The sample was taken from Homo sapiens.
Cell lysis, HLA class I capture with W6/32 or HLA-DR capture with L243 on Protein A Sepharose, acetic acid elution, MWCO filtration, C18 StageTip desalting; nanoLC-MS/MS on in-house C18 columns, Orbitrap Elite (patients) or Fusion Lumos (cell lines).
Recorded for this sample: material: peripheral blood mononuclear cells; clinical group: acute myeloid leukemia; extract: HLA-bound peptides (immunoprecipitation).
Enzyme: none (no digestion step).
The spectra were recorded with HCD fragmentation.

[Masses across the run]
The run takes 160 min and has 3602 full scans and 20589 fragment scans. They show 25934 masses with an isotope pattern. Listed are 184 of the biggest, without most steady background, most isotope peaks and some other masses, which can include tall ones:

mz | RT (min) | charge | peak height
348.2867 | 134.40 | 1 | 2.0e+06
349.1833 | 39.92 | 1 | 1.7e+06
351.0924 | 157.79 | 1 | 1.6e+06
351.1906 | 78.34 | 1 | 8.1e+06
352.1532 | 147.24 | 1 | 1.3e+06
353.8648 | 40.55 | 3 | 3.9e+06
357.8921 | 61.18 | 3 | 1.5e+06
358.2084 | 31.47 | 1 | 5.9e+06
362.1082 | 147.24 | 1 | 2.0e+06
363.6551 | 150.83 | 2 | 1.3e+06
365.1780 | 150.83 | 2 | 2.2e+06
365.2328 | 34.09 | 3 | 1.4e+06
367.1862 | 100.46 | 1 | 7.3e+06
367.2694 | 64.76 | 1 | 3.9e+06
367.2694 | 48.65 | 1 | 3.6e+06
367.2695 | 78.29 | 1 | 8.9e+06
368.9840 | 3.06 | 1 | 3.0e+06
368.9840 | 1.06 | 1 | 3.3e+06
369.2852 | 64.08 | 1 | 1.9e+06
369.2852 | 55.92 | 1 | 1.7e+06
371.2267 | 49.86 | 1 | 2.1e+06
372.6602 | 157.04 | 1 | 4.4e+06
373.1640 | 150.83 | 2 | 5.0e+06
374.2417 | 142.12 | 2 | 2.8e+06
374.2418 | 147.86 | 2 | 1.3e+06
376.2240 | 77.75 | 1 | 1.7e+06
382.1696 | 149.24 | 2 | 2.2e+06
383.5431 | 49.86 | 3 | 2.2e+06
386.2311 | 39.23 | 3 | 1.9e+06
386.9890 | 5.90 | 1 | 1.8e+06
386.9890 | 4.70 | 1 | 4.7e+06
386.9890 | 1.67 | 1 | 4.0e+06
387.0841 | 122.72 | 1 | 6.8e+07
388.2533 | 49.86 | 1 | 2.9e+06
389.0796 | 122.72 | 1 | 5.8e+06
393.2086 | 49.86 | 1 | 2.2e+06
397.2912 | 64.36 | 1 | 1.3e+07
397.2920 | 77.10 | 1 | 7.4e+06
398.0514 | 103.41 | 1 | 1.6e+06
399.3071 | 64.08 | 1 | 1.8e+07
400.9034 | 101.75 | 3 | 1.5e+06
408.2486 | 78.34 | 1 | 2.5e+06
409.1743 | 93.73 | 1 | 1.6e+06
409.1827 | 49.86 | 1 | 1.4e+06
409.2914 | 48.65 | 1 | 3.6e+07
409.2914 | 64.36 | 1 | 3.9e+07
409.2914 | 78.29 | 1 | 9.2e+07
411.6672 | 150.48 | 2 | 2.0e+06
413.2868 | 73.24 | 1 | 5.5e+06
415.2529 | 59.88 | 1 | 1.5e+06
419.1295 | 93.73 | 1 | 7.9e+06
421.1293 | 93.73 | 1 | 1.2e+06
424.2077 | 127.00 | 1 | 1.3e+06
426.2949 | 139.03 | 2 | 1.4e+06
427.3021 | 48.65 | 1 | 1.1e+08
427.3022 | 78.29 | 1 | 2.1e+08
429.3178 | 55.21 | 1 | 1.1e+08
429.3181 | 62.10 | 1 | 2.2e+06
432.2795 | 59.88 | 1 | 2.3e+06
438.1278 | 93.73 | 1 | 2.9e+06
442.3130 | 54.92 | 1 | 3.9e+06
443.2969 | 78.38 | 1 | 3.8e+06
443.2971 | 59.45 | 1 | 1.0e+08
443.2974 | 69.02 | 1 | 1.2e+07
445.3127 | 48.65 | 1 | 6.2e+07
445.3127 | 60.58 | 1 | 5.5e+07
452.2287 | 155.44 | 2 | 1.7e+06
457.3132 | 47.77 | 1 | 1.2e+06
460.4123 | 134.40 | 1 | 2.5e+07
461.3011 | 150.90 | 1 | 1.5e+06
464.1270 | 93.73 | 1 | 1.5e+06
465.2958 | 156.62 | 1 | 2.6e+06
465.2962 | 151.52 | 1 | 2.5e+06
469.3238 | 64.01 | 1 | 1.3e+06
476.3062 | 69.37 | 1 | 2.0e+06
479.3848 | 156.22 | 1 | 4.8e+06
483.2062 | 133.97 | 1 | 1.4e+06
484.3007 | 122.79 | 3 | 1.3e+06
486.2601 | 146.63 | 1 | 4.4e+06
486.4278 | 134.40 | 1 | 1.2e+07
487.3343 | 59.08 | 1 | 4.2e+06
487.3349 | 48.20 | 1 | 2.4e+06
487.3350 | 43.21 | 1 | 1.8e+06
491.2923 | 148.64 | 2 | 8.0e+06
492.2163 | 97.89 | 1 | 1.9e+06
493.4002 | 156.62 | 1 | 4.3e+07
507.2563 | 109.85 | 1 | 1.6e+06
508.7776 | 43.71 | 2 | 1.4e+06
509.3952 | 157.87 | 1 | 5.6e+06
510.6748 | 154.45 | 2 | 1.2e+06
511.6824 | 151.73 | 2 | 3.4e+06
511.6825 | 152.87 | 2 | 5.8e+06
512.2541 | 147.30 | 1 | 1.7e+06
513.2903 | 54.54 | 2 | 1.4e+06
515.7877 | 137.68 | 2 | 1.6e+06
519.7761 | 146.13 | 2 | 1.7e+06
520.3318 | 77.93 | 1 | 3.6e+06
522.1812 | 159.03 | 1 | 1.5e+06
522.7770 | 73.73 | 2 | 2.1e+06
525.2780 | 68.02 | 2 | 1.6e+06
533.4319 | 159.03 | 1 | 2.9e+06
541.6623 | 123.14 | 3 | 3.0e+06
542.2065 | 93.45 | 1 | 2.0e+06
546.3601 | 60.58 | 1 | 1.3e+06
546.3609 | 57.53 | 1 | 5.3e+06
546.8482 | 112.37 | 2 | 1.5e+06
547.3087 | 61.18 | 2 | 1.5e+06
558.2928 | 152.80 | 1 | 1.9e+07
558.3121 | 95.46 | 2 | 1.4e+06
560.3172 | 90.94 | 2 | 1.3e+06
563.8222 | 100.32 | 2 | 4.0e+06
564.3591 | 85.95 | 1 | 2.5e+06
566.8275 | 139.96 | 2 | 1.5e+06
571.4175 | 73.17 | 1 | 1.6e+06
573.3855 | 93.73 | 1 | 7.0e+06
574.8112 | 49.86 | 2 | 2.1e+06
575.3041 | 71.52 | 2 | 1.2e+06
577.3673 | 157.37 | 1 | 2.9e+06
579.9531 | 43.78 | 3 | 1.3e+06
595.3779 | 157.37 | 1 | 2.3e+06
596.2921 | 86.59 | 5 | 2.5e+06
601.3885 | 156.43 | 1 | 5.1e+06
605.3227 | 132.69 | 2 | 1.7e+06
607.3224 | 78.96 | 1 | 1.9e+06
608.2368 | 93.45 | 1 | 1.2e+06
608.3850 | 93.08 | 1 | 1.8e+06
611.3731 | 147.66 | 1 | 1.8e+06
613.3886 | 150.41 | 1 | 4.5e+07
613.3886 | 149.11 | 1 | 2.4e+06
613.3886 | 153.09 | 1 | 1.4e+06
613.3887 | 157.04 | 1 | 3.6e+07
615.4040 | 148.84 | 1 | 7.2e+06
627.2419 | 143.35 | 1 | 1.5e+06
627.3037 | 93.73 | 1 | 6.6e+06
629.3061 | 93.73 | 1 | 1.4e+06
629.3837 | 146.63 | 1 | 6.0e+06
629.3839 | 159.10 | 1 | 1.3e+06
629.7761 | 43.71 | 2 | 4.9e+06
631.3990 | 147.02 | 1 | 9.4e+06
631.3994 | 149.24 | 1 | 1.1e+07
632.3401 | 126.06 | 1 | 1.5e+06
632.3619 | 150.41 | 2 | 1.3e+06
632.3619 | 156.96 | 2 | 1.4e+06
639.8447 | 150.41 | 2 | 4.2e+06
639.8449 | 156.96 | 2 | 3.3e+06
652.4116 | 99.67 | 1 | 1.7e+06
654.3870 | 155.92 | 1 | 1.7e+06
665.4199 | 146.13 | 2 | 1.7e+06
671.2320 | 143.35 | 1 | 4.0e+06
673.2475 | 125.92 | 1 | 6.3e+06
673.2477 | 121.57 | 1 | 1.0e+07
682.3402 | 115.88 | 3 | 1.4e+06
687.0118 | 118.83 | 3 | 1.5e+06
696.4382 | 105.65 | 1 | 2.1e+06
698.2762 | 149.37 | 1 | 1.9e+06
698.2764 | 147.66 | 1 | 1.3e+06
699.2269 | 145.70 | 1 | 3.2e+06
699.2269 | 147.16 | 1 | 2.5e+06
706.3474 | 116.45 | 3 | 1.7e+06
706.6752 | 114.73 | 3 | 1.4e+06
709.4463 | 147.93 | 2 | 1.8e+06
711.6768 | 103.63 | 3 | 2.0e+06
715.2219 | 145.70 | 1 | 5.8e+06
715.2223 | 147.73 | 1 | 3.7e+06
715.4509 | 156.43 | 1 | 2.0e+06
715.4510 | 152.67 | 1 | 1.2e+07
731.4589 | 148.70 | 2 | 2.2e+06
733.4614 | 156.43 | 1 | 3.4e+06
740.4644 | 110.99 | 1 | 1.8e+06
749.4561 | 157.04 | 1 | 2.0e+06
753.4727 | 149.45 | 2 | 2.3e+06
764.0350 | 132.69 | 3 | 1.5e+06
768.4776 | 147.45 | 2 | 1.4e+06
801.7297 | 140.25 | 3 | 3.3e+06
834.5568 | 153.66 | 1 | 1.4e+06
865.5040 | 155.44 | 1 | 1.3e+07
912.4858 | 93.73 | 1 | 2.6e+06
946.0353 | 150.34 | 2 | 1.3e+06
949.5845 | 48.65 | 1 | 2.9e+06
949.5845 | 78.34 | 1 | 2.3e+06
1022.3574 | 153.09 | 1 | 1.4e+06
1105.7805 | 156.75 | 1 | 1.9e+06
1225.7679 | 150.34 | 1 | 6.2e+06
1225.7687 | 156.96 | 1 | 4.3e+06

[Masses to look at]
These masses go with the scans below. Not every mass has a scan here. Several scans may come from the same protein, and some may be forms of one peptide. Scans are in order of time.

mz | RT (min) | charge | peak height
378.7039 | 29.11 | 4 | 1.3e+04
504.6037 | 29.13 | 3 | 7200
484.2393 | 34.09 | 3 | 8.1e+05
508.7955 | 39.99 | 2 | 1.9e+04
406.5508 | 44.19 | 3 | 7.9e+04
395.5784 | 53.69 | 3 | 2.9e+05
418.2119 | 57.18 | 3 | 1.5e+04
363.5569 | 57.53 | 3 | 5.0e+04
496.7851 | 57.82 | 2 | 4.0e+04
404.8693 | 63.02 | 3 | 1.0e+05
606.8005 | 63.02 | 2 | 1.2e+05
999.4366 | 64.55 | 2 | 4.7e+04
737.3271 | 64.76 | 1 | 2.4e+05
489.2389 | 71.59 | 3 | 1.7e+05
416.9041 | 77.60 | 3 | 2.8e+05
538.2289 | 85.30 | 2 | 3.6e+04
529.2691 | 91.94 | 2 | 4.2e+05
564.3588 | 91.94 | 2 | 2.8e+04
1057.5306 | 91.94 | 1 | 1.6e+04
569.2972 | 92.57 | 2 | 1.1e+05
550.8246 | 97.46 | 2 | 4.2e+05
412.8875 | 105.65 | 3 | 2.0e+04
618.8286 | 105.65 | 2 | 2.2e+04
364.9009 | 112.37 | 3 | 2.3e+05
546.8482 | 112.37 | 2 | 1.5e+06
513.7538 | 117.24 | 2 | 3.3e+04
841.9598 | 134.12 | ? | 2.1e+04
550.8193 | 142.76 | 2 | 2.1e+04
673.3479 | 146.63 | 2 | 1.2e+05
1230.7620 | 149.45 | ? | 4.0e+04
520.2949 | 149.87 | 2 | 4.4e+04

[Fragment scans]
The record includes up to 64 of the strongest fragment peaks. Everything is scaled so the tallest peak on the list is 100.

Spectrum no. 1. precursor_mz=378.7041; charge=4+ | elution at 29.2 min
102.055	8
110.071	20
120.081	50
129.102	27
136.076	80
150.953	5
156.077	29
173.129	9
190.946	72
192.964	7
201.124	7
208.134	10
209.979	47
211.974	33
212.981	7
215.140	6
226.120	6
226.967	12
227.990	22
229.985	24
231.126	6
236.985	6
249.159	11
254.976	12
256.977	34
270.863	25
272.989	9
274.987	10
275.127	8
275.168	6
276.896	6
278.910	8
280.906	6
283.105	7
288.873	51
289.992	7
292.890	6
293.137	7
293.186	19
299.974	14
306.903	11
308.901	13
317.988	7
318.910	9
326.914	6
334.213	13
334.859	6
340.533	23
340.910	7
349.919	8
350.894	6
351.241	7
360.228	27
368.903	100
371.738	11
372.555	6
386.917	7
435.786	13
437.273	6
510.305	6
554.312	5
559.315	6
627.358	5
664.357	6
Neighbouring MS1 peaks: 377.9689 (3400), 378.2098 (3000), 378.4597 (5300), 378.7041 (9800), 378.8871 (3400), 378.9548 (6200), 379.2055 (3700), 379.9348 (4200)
What each peak is: 156.077 (y1) | 293.137 (y2) | 275.168 (y4^2) | 664.357 (y5) | 340.533 (y8^3) | 275.127 (y2-H2O) | 249.159 (a2) | 102.055 (imm(E)) | 110.071 (imm(H)) | 136.076 (imm(Y))
Ranking: {"YLESLNKDKKHH": "probable"}
From: NADH dehydrogenase [ubiquinone] 1 beta subcomplex subunit 3 (NDUFB3, O43676)

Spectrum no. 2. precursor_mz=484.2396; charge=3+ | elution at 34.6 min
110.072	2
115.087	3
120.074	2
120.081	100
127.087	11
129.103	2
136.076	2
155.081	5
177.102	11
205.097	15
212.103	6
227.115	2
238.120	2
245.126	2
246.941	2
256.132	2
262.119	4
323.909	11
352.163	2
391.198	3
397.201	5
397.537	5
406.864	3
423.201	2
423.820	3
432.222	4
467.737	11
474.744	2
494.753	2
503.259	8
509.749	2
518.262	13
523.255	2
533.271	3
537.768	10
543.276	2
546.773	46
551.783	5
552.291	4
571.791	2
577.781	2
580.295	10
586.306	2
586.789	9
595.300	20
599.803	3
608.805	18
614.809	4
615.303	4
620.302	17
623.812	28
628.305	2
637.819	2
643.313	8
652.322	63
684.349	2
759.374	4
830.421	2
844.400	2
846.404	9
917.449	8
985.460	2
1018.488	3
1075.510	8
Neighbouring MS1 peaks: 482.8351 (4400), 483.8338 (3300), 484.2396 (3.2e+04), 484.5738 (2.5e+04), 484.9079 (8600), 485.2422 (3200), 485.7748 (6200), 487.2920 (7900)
What each peak is: no ion series assigned
Ranking: unassigned

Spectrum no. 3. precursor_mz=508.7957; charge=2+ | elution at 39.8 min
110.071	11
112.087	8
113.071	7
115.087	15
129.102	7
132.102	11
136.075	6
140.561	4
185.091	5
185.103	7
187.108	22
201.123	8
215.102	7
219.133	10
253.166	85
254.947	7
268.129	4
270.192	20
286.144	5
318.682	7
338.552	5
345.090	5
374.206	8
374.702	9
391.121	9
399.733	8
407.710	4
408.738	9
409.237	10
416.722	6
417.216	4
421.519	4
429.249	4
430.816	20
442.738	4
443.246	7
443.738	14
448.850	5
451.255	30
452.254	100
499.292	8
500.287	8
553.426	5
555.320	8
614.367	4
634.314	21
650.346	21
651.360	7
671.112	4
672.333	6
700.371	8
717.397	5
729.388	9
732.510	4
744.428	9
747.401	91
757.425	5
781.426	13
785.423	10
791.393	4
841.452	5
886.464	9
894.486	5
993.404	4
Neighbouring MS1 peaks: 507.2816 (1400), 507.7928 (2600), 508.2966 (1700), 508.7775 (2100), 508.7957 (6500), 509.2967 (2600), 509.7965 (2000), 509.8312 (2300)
What each peak is: 132.102 (y1) | 219.133 (y2) | 650.346 (y6) | 747.401 (y7) | 374.206 (y7^2) | 452.254 (y8^2) | 270.192 (b2) | 555.320 (b5) | 399.733 (b7^2) | 443.246 (b8^2) | 201.123 (y2-H2O) | 729.388 (y7-H2O) | 886.464 (y8-NH3) | 443.738 (y8-NH3^2) | 253.166 (b2-NH3) | 781.426 (b7-NH3) | 500.287 (prec-NH3^2) | 185.091 (PS internal) | 112.087 (imm(R-NH3))
Ranking: {"LRPSTSRSL": "secure"}
From: Vimentin (VIM, P08670)

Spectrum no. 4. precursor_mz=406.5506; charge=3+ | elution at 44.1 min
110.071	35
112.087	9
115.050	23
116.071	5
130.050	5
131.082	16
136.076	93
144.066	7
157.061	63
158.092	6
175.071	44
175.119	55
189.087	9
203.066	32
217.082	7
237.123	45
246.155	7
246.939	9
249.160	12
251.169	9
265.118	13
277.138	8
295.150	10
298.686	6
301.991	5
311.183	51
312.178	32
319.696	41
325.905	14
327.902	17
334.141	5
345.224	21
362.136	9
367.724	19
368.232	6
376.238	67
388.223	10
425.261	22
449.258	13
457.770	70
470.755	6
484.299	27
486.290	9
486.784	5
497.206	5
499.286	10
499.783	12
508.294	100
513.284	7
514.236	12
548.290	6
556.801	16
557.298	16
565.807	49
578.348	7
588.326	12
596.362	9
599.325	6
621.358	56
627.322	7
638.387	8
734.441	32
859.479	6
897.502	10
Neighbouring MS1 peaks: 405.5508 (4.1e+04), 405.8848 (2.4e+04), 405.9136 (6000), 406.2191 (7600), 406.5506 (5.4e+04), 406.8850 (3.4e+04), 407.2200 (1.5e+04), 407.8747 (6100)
What each peak is: 175.119 (y1) | 246.155 (y2) | 345.224 (y3) | 251.169 (y4^2) | 638.387 (y5) | 319.696 (y5^2) | 376.238 (y6^2) | 457.770 (y7^2) | 508.294 (y8^2) | 565.807 (y9^2) | 203.066 (b2) | 158.092 (y1-NH3) | 484.299 (y4-NH3) | 621.358 (y5-NH3) | 311.183 (y5-NH3^2) | 734.441 (y6-NH3) | 367.724 (y6-NH3^2) | 897.502 (y7-NH3) | 449.258 (y7-NH3^2) | 499.286 (y8-H2O^2) | 499.783 (y8-NH3^2) | 556.801 (y9-H2O^2) | 557.298 (y9-NH3^2) | 175.071 (a2) | 189.087 (DT-CO internal) | 217.082 (DT internal) | 237.123 (TY-CO internal) | 265.118 (TY internal) | 110.071 (imm(H)) | 112.087 (imm(R-NH3)) | 136.076 (imm(Y))
Ranking: {"SDTYLHRVAR": "secure"}
From: ATP-dependent RNA helicase DDX39A (DDX39A, O00148) (or a close relative)

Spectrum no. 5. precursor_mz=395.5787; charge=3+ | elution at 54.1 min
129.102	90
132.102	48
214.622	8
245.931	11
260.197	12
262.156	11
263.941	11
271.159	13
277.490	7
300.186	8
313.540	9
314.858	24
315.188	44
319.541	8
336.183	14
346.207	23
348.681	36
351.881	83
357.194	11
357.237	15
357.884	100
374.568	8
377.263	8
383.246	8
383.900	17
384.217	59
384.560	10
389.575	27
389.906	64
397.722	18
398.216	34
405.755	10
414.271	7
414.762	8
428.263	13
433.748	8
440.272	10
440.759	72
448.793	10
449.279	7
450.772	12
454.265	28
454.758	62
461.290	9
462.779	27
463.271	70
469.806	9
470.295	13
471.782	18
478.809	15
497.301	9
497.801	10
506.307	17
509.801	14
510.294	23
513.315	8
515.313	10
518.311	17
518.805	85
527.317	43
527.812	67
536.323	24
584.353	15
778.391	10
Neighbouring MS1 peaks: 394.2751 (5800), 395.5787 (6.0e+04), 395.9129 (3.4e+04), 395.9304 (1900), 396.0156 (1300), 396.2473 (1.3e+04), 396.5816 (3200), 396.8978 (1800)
What each peak is: 132.102 (y1) | 260.197 (y2) | 357.237 (y8^3) | 214.622 (b3^2) | 357.194 (b5^2) | 463.271 (b7^2) | 527.317 (b8^2) | 448.793 (y7-NH3^2) | 348.681 (b5-NH3^2) | 397.722 (b6-H2O^2) | 398.216 (b6-NH3^2) | 454.265 (b7-H2O^2) | 454.758 (b7-NH3^2) | 518.311 (b8-H2O^2) | 518.805 (b8-NH3^2) | 389.575 (prec-H2O^3) | 389.906 (prec-NH3^3)
Ranking: {"DRRERVLKL": "secure"}
From: ELL-associated factor 2 (EAF2, Q96CJ1)

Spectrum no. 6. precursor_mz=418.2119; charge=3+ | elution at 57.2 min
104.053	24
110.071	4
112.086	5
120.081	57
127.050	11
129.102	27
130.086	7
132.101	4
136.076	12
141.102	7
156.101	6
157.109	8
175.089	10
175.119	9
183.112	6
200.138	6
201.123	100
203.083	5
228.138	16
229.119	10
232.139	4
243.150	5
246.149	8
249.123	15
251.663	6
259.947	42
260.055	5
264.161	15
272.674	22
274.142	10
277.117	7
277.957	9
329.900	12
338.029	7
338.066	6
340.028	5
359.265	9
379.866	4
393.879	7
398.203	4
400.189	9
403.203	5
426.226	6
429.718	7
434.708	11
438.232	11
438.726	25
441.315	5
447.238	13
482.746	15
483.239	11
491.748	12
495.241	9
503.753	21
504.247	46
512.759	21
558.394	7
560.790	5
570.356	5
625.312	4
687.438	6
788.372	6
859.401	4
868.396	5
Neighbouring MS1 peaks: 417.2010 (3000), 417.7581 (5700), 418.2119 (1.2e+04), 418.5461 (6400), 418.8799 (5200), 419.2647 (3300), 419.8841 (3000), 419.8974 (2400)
What each peak is: 175.119 (y1) | 232.139 (y2) | 272.674 (y4^2) | 447.238 (y7^2) | 512.759 (y8^2) | 379.866 (y9^3) | 229.119 (b2) | 157.109 (y1-H2O) | 264.161 (y4-NH3^2) | 403.203 (y6-NH3^2) | 438.232 (y7-H2O^2) | 438.726 (y7-NH3^2) | 503.753 (y8-H2O^2) | 504.247 (y8-NH3^2) | 560.790 (y9-NH3^2) | 201.123 (a2) | 175.089 (MA-CO internal) | 203.083 (MA internal) | 104.053 (imm(M)) | 112.086 (imm(R-NH3)) | 136.076 (imm(Y))
Ranking: {"DLMAYDRRGR": "secure"}
From: Heterogeneous nuclear ribonucleoprotein K (HNRNPK, P61978)

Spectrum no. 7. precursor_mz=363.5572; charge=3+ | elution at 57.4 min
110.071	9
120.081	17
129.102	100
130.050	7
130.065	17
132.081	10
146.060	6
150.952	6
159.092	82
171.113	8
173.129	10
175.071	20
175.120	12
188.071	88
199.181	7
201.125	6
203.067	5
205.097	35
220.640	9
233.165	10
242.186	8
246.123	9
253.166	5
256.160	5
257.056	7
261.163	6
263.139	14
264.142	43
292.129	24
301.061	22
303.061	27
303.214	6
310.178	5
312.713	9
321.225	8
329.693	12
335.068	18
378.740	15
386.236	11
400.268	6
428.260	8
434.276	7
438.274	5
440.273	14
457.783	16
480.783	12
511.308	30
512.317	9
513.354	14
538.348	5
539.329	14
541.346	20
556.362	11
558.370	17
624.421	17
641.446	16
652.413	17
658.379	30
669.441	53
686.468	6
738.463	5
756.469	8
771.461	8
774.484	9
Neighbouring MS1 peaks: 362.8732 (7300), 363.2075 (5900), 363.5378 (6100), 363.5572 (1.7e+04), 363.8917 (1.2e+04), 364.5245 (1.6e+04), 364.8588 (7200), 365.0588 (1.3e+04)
What each peak is: 205.097 (y1) | 292.129 (y2) | 480.783 (y8^2) | 242.186 (b2) | 556.362 (b5) | 669.441 (b6) | 538.348 (b5-H2O) | 539.329 (b5-NH3) | 652.413 (b6-NH3) | 434.276 (b8-NH3^2) | 641.446 (a6) | 428.260 (IRGT internal) | 159.092 (imm(W))
Ranking: {"KIRGTLKSW": "secure"}
From: Oxysterol-binding protein-related protein 5 (OSBPL5, Q9H0X9) (or a close relative)
Likely co-fragmented peptide: DSLLFAHKR [z=3] - 175.120 (y1) | 203.067 (b2) | 303.214 (y2) | 440.273 (y3) | 511.308 (y4) | 658.379 (y5) | 771.461 (y6)

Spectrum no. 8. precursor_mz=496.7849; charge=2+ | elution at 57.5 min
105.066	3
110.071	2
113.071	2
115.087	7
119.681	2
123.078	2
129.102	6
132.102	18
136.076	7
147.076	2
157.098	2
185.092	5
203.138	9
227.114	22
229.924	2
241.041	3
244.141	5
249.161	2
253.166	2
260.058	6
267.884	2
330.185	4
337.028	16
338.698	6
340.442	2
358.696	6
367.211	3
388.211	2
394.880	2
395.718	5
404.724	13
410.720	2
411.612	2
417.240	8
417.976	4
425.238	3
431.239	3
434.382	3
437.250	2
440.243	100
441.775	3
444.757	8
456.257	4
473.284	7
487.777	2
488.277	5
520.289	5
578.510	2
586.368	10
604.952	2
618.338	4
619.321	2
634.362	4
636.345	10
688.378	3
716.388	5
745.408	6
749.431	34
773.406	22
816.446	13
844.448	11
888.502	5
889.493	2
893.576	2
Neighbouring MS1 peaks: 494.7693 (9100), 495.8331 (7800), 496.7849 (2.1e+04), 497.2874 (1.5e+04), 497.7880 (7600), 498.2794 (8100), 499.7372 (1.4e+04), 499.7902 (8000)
What each peak is: 132.102 (y1) | 203.138 (y2) | 473.284 (y5) | 586.368 (y6) | 749.431 (y7) | 244.141 (b2) | 520.289 (b4) | 338.698 (b5^2) | 367.211 (b6^2) | 395.718 (b7^2) | 431.239 (b8^2) | 456.257 (y5-NH3) | 888.502 (y8-NH3) | 444.757 (y8-NH3^2) | 227.114 (b2-NH3) | 330.185 (b5-NH3^2) | 716.388 (b6-NH3) | 358.696 (b6-NH3^2) | 773.406 (b7-NH3) | 844.448 (b8-NH3) | 487.777 (prec-H2O^2) | 488.277 (prec-NH3^2) | 136.076 (imm(Y))
Ranking: {"SRYLRGGAI": "secure"}
From: Ubiquitin-like modifier-activating enzyme 7 (UBA7, P41226)

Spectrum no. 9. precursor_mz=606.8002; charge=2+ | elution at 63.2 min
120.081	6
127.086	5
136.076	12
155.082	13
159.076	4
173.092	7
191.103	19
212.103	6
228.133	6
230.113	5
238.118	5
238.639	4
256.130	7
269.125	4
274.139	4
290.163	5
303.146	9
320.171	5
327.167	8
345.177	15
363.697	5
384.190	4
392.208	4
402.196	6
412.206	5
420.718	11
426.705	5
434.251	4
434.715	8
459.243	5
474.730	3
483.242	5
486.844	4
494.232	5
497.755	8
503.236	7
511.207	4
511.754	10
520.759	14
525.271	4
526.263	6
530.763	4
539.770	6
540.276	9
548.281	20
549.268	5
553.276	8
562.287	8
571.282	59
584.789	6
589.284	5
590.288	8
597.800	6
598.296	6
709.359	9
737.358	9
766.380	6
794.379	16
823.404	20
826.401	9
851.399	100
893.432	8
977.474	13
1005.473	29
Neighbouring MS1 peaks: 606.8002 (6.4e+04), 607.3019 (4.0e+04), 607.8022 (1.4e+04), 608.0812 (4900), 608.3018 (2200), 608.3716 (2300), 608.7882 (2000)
What each peak is: 191.103 (y2) | 345.177 (y4) | 402.196 (y5) | 893.432 (y9) | 525.271 (y10^2) | 320.171 (b2) | 434.715 (b7^2) | 483.242 (b8^2) | 511.754 (b9^2) | 173.092 (y2-H2O) | 230.113 (y3-H2O) | 327.167 (y4-H2O) | 384.190 (y5-H2O) | 303.146 (b2-NH3) | 459.243 (b3-NH3) | 590.288 (b4-NH3) | 737.358 (b5-NH3) | 794.379 (b6-NH3) | 851.399 (b7-NH3) | 474.730 (b8-NH3^2) | 1005.473 (b9-NH3) | 503.236 (b9-NH3^2) | 553.276 (b10-H2O^2) | 597.800 (prec-H2O^2) | 598.296 (prec-NH3^2) | 127.086 (GP-CO internal) | 155.082 (GP internal) | 159.076 (GT internal) | 212.103 (GGP internal) | 238.118 (PGT-H2O internal) | 256.130 (PGT internal) | 269.125 (GGPG internal) | 120.081 (imm(F)) | 136.076 (imm(Y))
Ranking: {"YRRMFGGPGTA": "secure"}
From: Vimentin (VIM, P08670)

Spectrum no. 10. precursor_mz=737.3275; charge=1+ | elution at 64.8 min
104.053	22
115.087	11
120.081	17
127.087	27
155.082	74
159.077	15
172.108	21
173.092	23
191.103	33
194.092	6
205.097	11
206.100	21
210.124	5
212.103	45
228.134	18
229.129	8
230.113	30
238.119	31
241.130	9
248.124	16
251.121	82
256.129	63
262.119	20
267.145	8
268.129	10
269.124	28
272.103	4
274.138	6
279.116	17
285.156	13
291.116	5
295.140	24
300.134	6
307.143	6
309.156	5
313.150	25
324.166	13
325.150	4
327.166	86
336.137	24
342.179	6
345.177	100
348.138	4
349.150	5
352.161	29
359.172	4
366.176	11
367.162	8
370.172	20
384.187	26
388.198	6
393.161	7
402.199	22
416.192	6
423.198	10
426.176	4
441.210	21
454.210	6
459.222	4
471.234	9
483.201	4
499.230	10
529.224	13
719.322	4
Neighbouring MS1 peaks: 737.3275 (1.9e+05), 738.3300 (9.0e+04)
Relative to scan 9, the neutral mass is about 475.27 Da lighter. Recurring here: scan 9's y2, y4 and y5.
What each peak is: 191.103 (y2) | 248.124 (y3) | 345.177 (y4) | 402.199 (y5) | 459.222 (y6) | 279.116 (b2) | 336.137 (b3) | 393.161 (b4) | 173.092 (y2-H2O) | 230.113 (y3-H2O) | 327.166 (y4-H2O) | 384.187 (y5-H2O) | 441.210 (y6-H2O) | 529.224 (b6-H2O) | 251.121 (a2) | 719.322 (prec-H2O) | 127.087 (GP-CO internal) | 155.082 (GP internal) | 159.077 (GT internal) | 205.097 (FG internal) | 212.103 (GGP internal) | 238.119 (PGT-H2O internal) | 256.129 (PGT internal) | 262.119 (FGG internal) | 269.124 (GGPG internal) | 313.150 (GPGT internal) | 359.172 (FGGP internal) | 104.053 (imm(M)) | 120.081 (imm(F))
Ranking: {"MFGGPGTA": "secure"}
From: Vimentin (VIM, P08670)

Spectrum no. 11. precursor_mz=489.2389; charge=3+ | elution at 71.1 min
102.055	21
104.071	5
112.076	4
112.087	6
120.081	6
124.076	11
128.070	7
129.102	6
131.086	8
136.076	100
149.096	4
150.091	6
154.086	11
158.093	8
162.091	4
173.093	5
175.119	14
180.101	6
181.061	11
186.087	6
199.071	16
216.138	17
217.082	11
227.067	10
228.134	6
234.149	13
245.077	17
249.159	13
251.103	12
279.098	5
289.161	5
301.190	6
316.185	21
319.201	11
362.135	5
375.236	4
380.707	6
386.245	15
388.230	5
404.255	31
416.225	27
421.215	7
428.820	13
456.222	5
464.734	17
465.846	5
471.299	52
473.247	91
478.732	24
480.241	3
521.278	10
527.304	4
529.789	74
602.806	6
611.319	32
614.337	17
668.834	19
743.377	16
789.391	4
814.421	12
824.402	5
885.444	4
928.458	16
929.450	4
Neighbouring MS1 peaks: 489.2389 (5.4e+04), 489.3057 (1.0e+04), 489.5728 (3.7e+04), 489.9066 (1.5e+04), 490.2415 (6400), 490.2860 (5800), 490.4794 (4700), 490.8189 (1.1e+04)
What each peak is: 175.119 (y1) | 289.161 (y2) | 388.230 (y3) | 316.185 (y5^2) | 380.707 (y6^2) | 416.225 (y7^2) | 473.247 (y8^2) | 529.789 (y9^2) | 611.319 (y10^2) | 668.834 (y11^2) | 245.077 (b2) | 158.093 (y1-NH3) | 527.304 (y4-NH3) | 614.337 (y5-NH3) | 743.377 (y6-NH3) | 814.421 (y7-NH3) | 928.458 (y8-NH3) | 464.734 (y8-NH3^2) | 521.278 (y9-NH3^2) | 602.806 (y10-NH3^2) | 227.067 (b2-H2O) | 102.055 (a1) | 217.082 (a2) | 186.087 (NA internal) | 228.134 (LN internal) | 251.103 (DY-CO internal) | 279.098 (DY internal) | 112.087 (imm(R-NH3)) | 136.076 (imm(Y))
Ranking: {"EDYLNAESRVNR": "secure"}
From: Septin-7 (SEPTIN7, Q16181)

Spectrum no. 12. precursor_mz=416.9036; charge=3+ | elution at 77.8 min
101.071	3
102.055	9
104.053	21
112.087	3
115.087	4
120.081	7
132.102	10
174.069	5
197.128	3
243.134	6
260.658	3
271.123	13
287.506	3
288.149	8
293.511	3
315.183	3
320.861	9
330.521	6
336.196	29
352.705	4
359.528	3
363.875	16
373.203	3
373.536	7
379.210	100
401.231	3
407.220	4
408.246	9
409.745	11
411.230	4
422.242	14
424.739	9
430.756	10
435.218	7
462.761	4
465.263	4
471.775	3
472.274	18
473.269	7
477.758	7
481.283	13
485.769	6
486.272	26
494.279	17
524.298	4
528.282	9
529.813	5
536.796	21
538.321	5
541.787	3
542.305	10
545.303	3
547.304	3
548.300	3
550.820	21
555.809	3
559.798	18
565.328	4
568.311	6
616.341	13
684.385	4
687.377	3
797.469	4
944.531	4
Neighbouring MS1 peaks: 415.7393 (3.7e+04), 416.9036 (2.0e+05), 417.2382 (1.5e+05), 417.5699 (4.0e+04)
What each peak is: 132.102 (y1) | 545.303 (y4) | 481.283 (y7^2) | 288.149 (b2) | 435.218 (b3) | 548.300 (b4) | 352.705 (b5^2) | 430.756 (b6^2) | 243.134 (y2-H2O) | 528.282 (y4-NH3) | 684.385 (y5-NH3) | 797.469 (y6-NH3) | 944.531 (y7-NH3) | 472.274 (y7-H2O^2) | 550.820 (y8-NH3^2) | 271.123 (b2-NH3) | 687.377 (b5-NH3) | 422.242 (b6-NH3^2) | 486.272 (b7-NH3^2) | 407.220 (a3) | 411.230 (prec-NH3^3) | 101.071 (imm(Q)) | 102.055 (imm(E)) | 104.053 (imm(M)) | 112.087 (imm(R-NH3)) | 120.081 (imm(F))
Ranking: {"MRFLRRQEL": "secure"}
From: Serine/threonine-protein kinase 10 (STK10, O94804)

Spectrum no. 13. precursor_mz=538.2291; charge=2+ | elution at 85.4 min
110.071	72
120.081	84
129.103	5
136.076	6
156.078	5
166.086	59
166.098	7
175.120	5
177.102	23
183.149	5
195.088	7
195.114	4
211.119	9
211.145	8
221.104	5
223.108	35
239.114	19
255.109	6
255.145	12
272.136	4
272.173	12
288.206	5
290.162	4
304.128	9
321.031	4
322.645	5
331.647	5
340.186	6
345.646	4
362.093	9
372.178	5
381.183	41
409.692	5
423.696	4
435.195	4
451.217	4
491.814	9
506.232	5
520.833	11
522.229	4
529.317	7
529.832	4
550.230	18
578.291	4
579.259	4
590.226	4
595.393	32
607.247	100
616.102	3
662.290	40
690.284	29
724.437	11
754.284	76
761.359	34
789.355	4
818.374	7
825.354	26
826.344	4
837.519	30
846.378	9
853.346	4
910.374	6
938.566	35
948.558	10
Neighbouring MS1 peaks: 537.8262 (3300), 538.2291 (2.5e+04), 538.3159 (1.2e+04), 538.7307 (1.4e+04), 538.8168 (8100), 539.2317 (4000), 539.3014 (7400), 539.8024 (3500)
What each peak is: 166.086 (y1) | 223.108 (y2) | 272.136 (b2) | 435.195 (b3) | 550.230 (b4) | 607.247 (b5) | 304.128 (b5^2) | 754.284 (b6) | 853.346 (b7) | 910.374 (b8) | 255.109 (b2-NH3) | 590.226 (b5-NH3) | 690.284 (b6-CH4SO) | 789.355 (b7-CH4SO) | 846.378 (b8-CH4SO) | 522.229 (a4) | 825.354 (a7) | 506.232 (prec-CH4SO^2) | 120.081 (imm(F)) | 136.076 (imm(Y))
Ranking: {"DRYDGM[Oxidation]VGF": "secure"}
From: Heterogeneous nuclear ribonucleoprotein K (HNRNPK, P61978)
Likely co-fragmented peptide: HTLEPLIPR [z=2] - 175.120 (y1) | 239.114 (b2) | 272.173 (y2) | 578.291 (b5) | 595.393 (y5) | 724.437 (y6) | 837.519 (y7) | 938.566 (y8)

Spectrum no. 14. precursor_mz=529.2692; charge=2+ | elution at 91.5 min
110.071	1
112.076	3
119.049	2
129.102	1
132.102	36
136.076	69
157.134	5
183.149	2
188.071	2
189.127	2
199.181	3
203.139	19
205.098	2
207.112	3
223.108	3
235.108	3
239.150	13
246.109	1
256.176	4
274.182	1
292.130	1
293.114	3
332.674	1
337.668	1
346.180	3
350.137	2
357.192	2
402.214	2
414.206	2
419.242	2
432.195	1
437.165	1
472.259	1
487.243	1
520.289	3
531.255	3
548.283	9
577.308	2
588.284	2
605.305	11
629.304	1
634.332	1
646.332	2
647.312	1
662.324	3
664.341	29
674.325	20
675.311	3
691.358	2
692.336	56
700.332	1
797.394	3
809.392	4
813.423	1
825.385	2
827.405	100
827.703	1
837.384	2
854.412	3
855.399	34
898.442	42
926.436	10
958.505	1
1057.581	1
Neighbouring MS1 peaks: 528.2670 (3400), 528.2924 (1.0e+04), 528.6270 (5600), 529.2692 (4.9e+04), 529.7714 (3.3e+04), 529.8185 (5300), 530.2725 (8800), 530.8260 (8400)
What each peak is: 132.102 (y1) | 203.139 (y2) | 256.176 (b2) | 419.242 (b3) | 548.283 (b4) | 605.305 (b5) | 692.336 (b6) | 855.399 (b7) | 926.436 (b8) | 239.150 (b2-NH3) | 402.214 (b3-NH3) | 531.255 (b4-NH3) | 588.284 (b5-NH3) | 674.325 (b6-H2O) | 675.311 (b6-NH3) | 337.668 (b6-H2O^2) | 837.384 (b7-H2O) | 520.289 (a4) | 577.308 (a5) | 664.341 (a6) | 827.405 (a7) | 898.442 (a8) | 207.112 (YA-CO internal) | 235.108 (YA internal) | 293.114 (YE internal) | 350.137 (YEG internal) | 437.165 (YEGS internal) | 136.076 (imm(Y))
Ranking: {"VRYEGSYAL": "secure"}
From: Caveolae-associated protein 2 (CAVIN2, O95810)

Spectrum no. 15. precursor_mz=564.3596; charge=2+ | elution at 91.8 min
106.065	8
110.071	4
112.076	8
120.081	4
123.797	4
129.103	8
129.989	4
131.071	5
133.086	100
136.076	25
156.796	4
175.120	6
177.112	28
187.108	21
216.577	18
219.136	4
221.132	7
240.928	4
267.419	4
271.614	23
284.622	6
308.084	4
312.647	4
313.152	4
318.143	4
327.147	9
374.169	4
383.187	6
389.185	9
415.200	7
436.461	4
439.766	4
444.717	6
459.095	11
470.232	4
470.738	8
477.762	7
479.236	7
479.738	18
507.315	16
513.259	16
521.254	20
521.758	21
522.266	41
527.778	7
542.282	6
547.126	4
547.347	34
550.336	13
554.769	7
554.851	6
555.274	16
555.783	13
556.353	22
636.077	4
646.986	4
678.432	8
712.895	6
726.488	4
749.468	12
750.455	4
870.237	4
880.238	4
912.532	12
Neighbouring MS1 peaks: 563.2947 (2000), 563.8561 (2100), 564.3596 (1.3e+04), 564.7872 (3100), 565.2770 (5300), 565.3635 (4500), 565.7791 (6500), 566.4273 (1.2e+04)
What each peak is: no ion series assigned
Ranking: not identified

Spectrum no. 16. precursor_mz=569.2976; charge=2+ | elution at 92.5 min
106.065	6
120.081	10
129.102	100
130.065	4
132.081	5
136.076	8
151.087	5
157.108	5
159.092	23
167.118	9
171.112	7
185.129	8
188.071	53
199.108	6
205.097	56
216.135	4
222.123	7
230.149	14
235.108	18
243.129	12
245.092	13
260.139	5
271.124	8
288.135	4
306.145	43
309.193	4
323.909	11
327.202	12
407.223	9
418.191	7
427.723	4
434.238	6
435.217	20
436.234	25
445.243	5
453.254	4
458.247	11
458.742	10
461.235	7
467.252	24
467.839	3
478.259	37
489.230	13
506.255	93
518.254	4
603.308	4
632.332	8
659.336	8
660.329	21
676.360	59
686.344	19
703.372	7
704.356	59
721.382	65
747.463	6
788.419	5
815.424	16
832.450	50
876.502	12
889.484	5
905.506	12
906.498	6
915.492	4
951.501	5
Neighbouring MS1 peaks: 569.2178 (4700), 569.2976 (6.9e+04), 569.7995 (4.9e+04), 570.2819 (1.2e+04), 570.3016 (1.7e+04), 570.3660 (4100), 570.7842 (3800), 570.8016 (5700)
What each peak is: 205.097 (y1) | 306.145 (y2) | 434.238 (y3) | 703.372 (y6) | 435.217 (b3) | 506.255 (b4) | 603.308 (b5) | 704.356 (b6) | 832.450 (b7) | 467.252 (b8^2) | 288.135 (y2-H2O) | 271.124 (b2-NH3) | 418.191 (b3-NH3) | 489.230 (b4-NH3) | 686.344 (b6-H2O) | 815.424 (b7-NH3) | 915.492 (b8-H2O) | 458.247 (b8-H2O^2) | 458.742 (b8-NH3^2) | 407.223 (a3) | 478.259 (a4) | 676.360 (a6) | 171.112 (PT-CO internal) | 199.108 (PT internal) | 230.149 (TK internal) | 309.193 (PTK-H2O internal) | 327.202 (PTK internal) | 120.081 (imm(F)) | 159.092 (imm(W))
Ranking: {"RMFAPTKTW": "secure"}
From: Large ribosomal subunit protein uL4 (RPL4, P36578)

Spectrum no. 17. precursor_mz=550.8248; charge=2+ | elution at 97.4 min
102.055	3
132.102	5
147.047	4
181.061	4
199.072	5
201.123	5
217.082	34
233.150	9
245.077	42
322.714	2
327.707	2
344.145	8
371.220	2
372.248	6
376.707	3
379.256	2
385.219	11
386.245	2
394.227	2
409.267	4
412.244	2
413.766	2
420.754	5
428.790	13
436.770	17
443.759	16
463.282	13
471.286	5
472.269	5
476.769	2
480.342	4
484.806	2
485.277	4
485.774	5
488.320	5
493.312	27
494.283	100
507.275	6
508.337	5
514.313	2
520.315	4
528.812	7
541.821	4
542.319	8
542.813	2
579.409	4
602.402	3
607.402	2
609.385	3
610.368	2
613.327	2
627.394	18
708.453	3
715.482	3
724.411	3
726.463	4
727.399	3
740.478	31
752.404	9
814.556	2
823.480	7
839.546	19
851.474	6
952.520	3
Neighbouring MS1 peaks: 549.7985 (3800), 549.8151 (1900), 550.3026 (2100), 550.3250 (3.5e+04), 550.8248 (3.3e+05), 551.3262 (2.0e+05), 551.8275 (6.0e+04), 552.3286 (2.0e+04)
What each peak is: 132.102 (y1) | 233.150 (y2) | 488.320 (y4) | 322.714 (y5^2) | 379.256 (y6^2) | 428.790 (y7^2) | 493.312 (y8^2) | 245.077 (b2) | 344.145 (b3) | 613.327 (b5) | 385.219 (b6^2) | 485.277 (b8^2) | 627.394 (y5-NH3) | 740.478 (y6-NH3) | 839.546 (y7-NH3) | 752.404 (b6-NH3) | 376.707 (b6-NH3^2) | 851.474 (b7-NH3) | 952.520 (b8-NH3) | 476.769 (b8-NH3^2) | 217.082 (a2) | 541.821 (prec-H2O^2) | 201.123 (VT internal) | 102.055 (imm(E))
Ranking: {"DEVLRRVTL": "secure"}
From: GEM-interacting protein (GMIP, Q9P107)

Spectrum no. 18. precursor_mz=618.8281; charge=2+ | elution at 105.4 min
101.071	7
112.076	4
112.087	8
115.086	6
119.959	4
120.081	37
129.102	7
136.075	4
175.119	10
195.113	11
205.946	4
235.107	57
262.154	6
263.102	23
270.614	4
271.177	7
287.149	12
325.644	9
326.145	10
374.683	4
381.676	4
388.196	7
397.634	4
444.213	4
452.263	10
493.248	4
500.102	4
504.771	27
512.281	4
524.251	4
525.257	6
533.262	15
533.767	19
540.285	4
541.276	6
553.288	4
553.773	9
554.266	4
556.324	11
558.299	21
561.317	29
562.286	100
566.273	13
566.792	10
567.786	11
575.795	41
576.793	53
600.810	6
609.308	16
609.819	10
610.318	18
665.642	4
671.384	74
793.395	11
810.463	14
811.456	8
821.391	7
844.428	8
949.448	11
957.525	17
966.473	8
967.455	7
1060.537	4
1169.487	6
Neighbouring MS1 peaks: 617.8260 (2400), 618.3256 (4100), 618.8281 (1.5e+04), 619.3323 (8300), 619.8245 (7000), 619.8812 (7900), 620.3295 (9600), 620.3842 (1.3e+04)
What each peak is: 671.384 (y6) | 561.317 (y9^2) | 263.102 (b2) | 566.273 (b4) | 821.391 (b7) | 949.448 (b8) | 553.288 (b9^2) | 271.177 (y2-NH3) | 556.324 (y5-H2O) | 810.463 (y7-NH3) | 957.525 (y8-NH3) | 235.107 (a2) | 793.395 (a7) | 609.819 (prec-H2O^2) | 610.318 (prec-NH3^2) | 101.071 (imm(Q)) | 112.087 (imm(R-NH3)) | 120.081 (imm(F))
Ranking: {"DFFRPSAQRL": "probable"}
From: ATP-dependent RNA helicase DDX50 (DDX50, Q9BQ39)

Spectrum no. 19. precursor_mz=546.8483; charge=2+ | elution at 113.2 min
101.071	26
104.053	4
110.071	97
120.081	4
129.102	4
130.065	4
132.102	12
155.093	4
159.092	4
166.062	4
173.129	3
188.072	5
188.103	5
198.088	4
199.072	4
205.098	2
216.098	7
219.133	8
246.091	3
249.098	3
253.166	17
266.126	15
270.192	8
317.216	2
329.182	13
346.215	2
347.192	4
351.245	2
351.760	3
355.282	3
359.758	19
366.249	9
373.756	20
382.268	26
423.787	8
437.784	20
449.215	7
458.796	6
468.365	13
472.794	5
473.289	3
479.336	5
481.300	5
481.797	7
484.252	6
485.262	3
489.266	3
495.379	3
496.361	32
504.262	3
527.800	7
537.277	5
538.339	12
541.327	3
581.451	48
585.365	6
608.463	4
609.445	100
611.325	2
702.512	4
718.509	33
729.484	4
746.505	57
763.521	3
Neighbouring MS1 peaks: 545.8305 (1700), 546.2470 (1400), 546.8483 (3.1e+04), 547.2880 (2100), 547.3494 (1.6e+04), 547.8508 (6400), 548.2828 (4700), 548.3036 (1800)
What each peak is: 132.102 (y1) | 219.133 (y2) | 347.192 (y3) | 484.252 (y4) | 270.192 (b2) | 496.361 (b4) | 609.445 (b5) | 746.505 (b6) | 373.756 (b6^2) | 437.784 (b7^2) | 481.300 (b8^2) | 329.182 (y3-H2O) | 481.797 (y8-NH3^2) | 253.166 (b2-NH3) | 366.249 (b3-NH3) | 479.336 (b4-NH3) | 729.484 (b6-NH3) | 355.282 (a3) | 468.365 (a4) | 581.451 (a5) | 718.509 (a6) | 538.339 (prec-NH3^2) | 188.103 (QS-CO internal) | 198.088 (QS-H2O internal) | 216.098 (QS internal) | 266.126 (HQ internal) | 101.071 (imm(Q)) | 110.071 (imm(H))
Ranking: {"LRLLIHQSL": "secure"}
From: Heterogeneous nuclear ribonucleoprotein K (HNRNPK, P61978)

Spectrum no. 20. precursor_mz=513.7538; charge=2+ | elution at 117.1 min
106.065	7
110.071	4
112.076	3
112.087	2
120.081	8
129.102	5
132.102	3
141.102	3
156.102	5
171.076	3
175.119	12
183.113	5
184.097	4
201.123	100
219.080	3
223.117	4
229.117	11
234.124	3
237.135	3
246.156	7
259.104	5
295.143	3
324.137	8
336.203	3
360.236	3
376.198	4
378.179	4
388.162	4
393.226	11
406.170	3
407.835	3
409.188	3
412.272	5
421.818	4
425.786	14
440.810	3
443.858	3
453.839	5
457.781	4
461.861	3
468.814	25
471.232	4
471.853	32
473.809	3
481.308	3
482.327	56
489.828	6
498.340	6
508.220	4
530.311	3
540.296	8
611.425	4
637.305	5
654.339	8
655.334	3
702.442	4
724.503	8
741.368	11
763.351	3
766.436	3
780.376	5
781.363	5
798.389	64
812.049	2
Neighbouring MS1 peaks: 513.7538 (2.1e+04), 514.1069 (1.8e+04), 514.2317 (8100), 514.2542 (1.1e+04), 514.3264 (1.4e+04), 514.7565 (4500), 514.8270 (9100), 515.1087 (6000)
What each peak is: 175.119 (y1) | 246.156 (y2) | 393.226 (y3) | 540.296 (y4) | 654.339 (y5) | 741.368 (y6) | 798.389 (y7) | 229.117 (b2) | 781.363 (b7) | 376.198 (y3-NH3) | 637.305 (y5-NH3) | 780.376 (y7-H2O) | 763.351 (b7-H2O) | 201.123 (a2) | 259.104 (GSN internal) | 295.143 (FF internal) | 406.170 (GSNF internal) | 409.188 (NFF internal) | 112.087 (imm(R-NH3)) | 120.081 (imm(F))
Ranking: {"DLGSNFFAR": "secure"}
From: Solute carrier family 38 member 10 (SLC38A10, Q9HBR0)

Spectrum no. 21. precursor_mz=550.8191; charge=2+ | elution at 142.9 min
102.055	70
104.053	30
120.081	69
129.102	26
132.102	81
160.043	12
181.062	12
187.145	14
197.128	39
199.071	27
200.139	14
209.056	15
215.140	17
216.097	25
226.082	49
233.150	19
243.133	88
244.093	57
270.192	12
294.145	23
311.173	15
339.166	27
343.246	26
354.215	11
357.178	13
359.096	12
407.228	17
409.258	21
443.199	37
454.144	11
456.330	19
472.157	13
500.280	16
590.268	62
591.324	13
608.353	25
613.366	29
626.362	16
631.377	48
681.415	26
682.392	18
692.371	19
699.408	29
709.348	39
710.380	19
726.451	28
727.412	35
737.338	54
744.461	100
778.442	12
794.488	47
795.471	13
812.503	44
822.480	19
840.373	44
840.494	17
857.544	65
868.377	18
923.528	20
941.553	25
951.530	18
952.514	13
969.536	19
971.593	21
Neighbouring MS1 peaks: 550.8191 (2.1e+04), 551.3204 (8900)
What each peak is: 132.102 (y1) | 631.377 (y5) | 744.461 (y6) | 857.544 (y7) | 971.593 (y8) | 244.093 (b2) | 357.178 (b3) | 626.362 (b5) | 727.412 (b6) | 840.494 (b7) | 969.536 (b8) | 243.133 (y2-H2O) | 613.366 (y5-H2O) | 726.451 (y6-H2O) | 226.082 (b2-H2O) | 339.166 (b3-H2O) | 608.353 (b5-H2O) | 710.380 (b6-NH3) | 822.480 (b7-H2O) | 951.530 (b8-H2O) | 952.514 (b8-NH3) | 102.055 (a1) | 216.097 (a2) | 812.503 (a7) | 187.145 (TI-CO internal) | 197.128 (TI-H2O internal) | 215.140 (TI internal) | 270.192 (LR internal) | 500.280 (RTIE internal)
Ranking: {"ENLLRTIEL": "secure"}
From: Inositol-3-phosphate synthase 1 (ISYNA1, Q9NPH2)
Likely co-fragmented peptide: NRGDFFMTL [z=2] - 233.150 (y2) | 443.199 (b4) | 590.268 (b5) | 737.338 (b6) | 868.377 (b7)

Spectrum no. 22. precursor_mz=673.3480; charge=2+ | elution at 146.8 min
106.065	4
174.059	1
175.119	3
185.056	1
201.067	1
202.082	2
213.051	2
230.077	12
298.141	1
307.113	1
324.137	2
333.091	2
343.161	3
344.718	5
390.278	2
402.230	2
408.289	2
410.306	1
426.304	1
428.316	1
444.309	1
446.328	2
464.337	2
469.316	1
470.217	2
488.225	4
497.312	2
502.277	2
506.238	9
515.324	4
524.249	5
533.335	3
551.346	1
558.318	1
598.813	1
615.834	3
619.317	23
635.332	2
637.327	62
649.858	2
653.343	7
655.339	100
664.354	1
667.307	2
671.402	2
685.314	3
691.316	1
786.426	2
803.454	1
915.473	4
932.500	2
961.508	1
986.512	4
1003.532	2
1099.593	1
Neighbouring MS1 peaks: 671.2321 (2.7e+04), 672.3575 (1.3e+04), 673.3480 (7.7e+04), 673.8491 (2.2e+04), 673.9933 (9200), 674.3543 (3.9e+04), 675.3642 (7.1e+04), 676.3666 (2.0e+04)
What each peak is: 175.119 (y1) | 444.309 (y3) | 344.718 (y5^2) | 803.454 (y6) | 402.230 (y6^2) | 932.500 (y7) | 1003.532 (y8) | 502.277 (y8^2) | 615.834 (y10^2) | 230.077 (b2) | 343.161 (b3) | 558.318 (y4-NH3) | 671.402 (y5-NH3) | 786.426 (y6-NH3) | 915.473 (y7-NH3) | 986.512 (y8-NH3) | 1099.593 (y9-NH3) | 213.051 (b2-NH3) | 202.082 (a2)
Ranking: {"DNLAEDIMRLR": "secure"}
From: Vimentin (VIM, P08670)

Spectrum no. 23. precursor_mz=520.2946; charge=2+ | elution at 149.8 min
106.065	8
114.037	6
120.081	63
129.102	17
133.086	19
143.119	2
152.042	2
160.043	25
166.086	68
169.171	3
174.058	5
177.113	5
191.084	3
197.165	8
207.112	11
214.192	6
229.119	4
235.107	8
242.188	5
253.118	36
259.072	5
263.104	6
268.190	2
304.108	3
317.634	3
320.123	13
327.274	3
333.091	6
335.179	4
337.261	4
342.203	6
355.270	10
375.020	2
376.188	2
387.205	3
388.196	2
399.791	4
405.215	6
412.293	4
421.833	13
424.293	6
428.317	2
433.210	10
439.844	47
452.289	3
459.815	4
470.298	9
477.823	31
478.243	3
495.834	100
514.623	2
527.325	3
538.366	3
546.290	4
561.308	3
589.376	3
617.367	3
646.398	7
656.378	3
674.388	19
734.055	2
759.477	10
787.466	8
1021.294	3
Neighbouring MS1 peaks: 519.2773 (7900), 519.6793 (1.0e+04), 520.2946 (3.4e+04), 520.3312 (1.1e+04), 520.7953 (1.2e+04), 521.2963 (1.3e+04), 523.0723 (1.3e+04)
What each peak is: 166.086 (y1) | 253.118 (y2) | 242.188 (b2) | 355.270 (b3) | 470.298 (b4) | 617.367 (b5) | 674.388 (b6) | 787.466 (b7) | 235.107 (y2-H2O) | 405.215 (y4-H2O) | 337.261 (b3-H2O) | 452.289 (b4-H2O) | 656.378 (b6-H2O) | 214.192 (a2) | 327.274 (a3) | 589.376 (a5) | 759.477 (a7) | 320.123 (DFG internal) | 342.203 (LID internal) | 376.188 (IDF internal) | 433.210 (IDFG internal) | 120.081 (imm(F))
Ranking: {"KLIDFGLSF": "secure"}
From: Serine/threonine-protein kinase Kist (UHMK1, Q8TAS1)

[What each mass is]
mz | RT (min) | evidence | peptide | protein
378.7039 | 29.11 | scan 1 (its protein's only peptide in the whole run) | YLESLNKDKKHH | NDUFB3 (rests on one peptide)
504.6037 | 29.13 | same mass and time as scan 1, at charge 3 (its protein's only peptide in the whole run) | YLESLNKDKKHH | NDUFB3 (rests on one peptide)
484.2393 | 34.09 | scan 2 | unlabelled | -
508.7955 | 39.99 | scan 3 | LRPSTSRSL | VIM
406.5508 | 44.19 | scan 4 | SDTYLHRVAR | DDX39A (or a close relative)
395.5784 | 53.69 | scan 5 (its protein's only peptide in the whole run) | DRRERVLKL | EAF2 (rests on one peptide)
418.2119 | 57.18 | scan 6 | DLMAYDRRGR | HNRNPK
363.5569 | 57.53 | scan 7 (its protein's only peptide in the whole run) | KIRGTLKSW | OSBPL5 (or a close relative) (rests on one peptide)
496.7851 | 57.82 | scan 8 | SRYLRGGAI | UBA7
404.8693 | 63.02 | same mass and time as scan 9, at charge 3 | YRRMFGGPGTA | VIM
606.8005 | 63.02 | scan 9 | YRRMFGGPGTA | VIM
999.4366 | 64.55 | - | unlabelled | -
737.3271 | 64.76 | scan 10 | MFGGPGTA | VIM
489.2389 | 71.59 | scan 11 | EDYLNAESRVNR | SEPTIN7
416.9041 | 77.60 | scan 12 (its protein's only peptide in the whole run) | MRFLRRQEL | STK10 (rests on one peptide)
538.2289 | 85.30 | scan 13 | DRYDGM[Oxidation]VGF | HNRNPK
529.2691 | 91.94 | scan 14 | VRYEGSYAL | CAVIN2
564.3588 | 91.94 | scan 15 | unlabelled | -
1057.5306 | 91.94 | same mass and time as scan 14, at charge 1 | VRYEGSYAL | CAVIN2
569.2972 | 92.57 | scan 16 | RMFAPTKTW | RPL4
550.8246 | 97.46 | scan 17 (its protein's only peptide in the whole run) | DEVLRRVTL | GMIP (rests on one peptide)
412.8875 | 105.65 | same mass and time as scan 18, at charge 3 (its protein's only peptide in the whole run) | DFFRPSAQRL | DDX50 (rests on one peptide)
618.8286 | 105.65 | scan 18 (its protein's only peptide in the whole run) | DFFRPSAQRL | DDX50 (rests on one peptide)
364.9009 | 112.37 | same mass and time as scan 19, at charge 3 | LRLLIHQSL | HNRNPK
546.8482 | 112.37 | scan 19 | LRLLIHQSL | HNRNPK
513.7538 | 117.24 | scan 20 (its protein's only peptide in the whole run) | DLGSNFFAR | SLC38A10 (rests on one peptide)
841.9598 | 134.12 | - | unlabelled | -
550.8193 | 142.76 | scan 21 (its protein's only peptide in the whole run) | ENLLRTIEL | ISYNA1 (rests on one peptide)
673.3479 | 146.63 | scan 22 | DNLAEDIMRLR | VIM
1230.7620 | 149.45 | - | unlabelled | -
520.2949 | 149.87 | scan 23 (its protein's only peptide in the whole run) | KLIDFGLSF | UHMK1 (rests on one peptide)

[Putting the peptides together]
- Scans 3, 9, 10 and 22: 4 peptides of Vimentin (VIM, P08670). These scans cover residues 11-21, 44-52 and 176-186 of its 466 residues.
- Scans 6, 13 and 19: 3 peptides of Heterogeneous nuclear ribonucleoprotein K (HNRNPK, P61978). These scans cover residues 147-155, 319-328 and 331-339 of its 463 residues.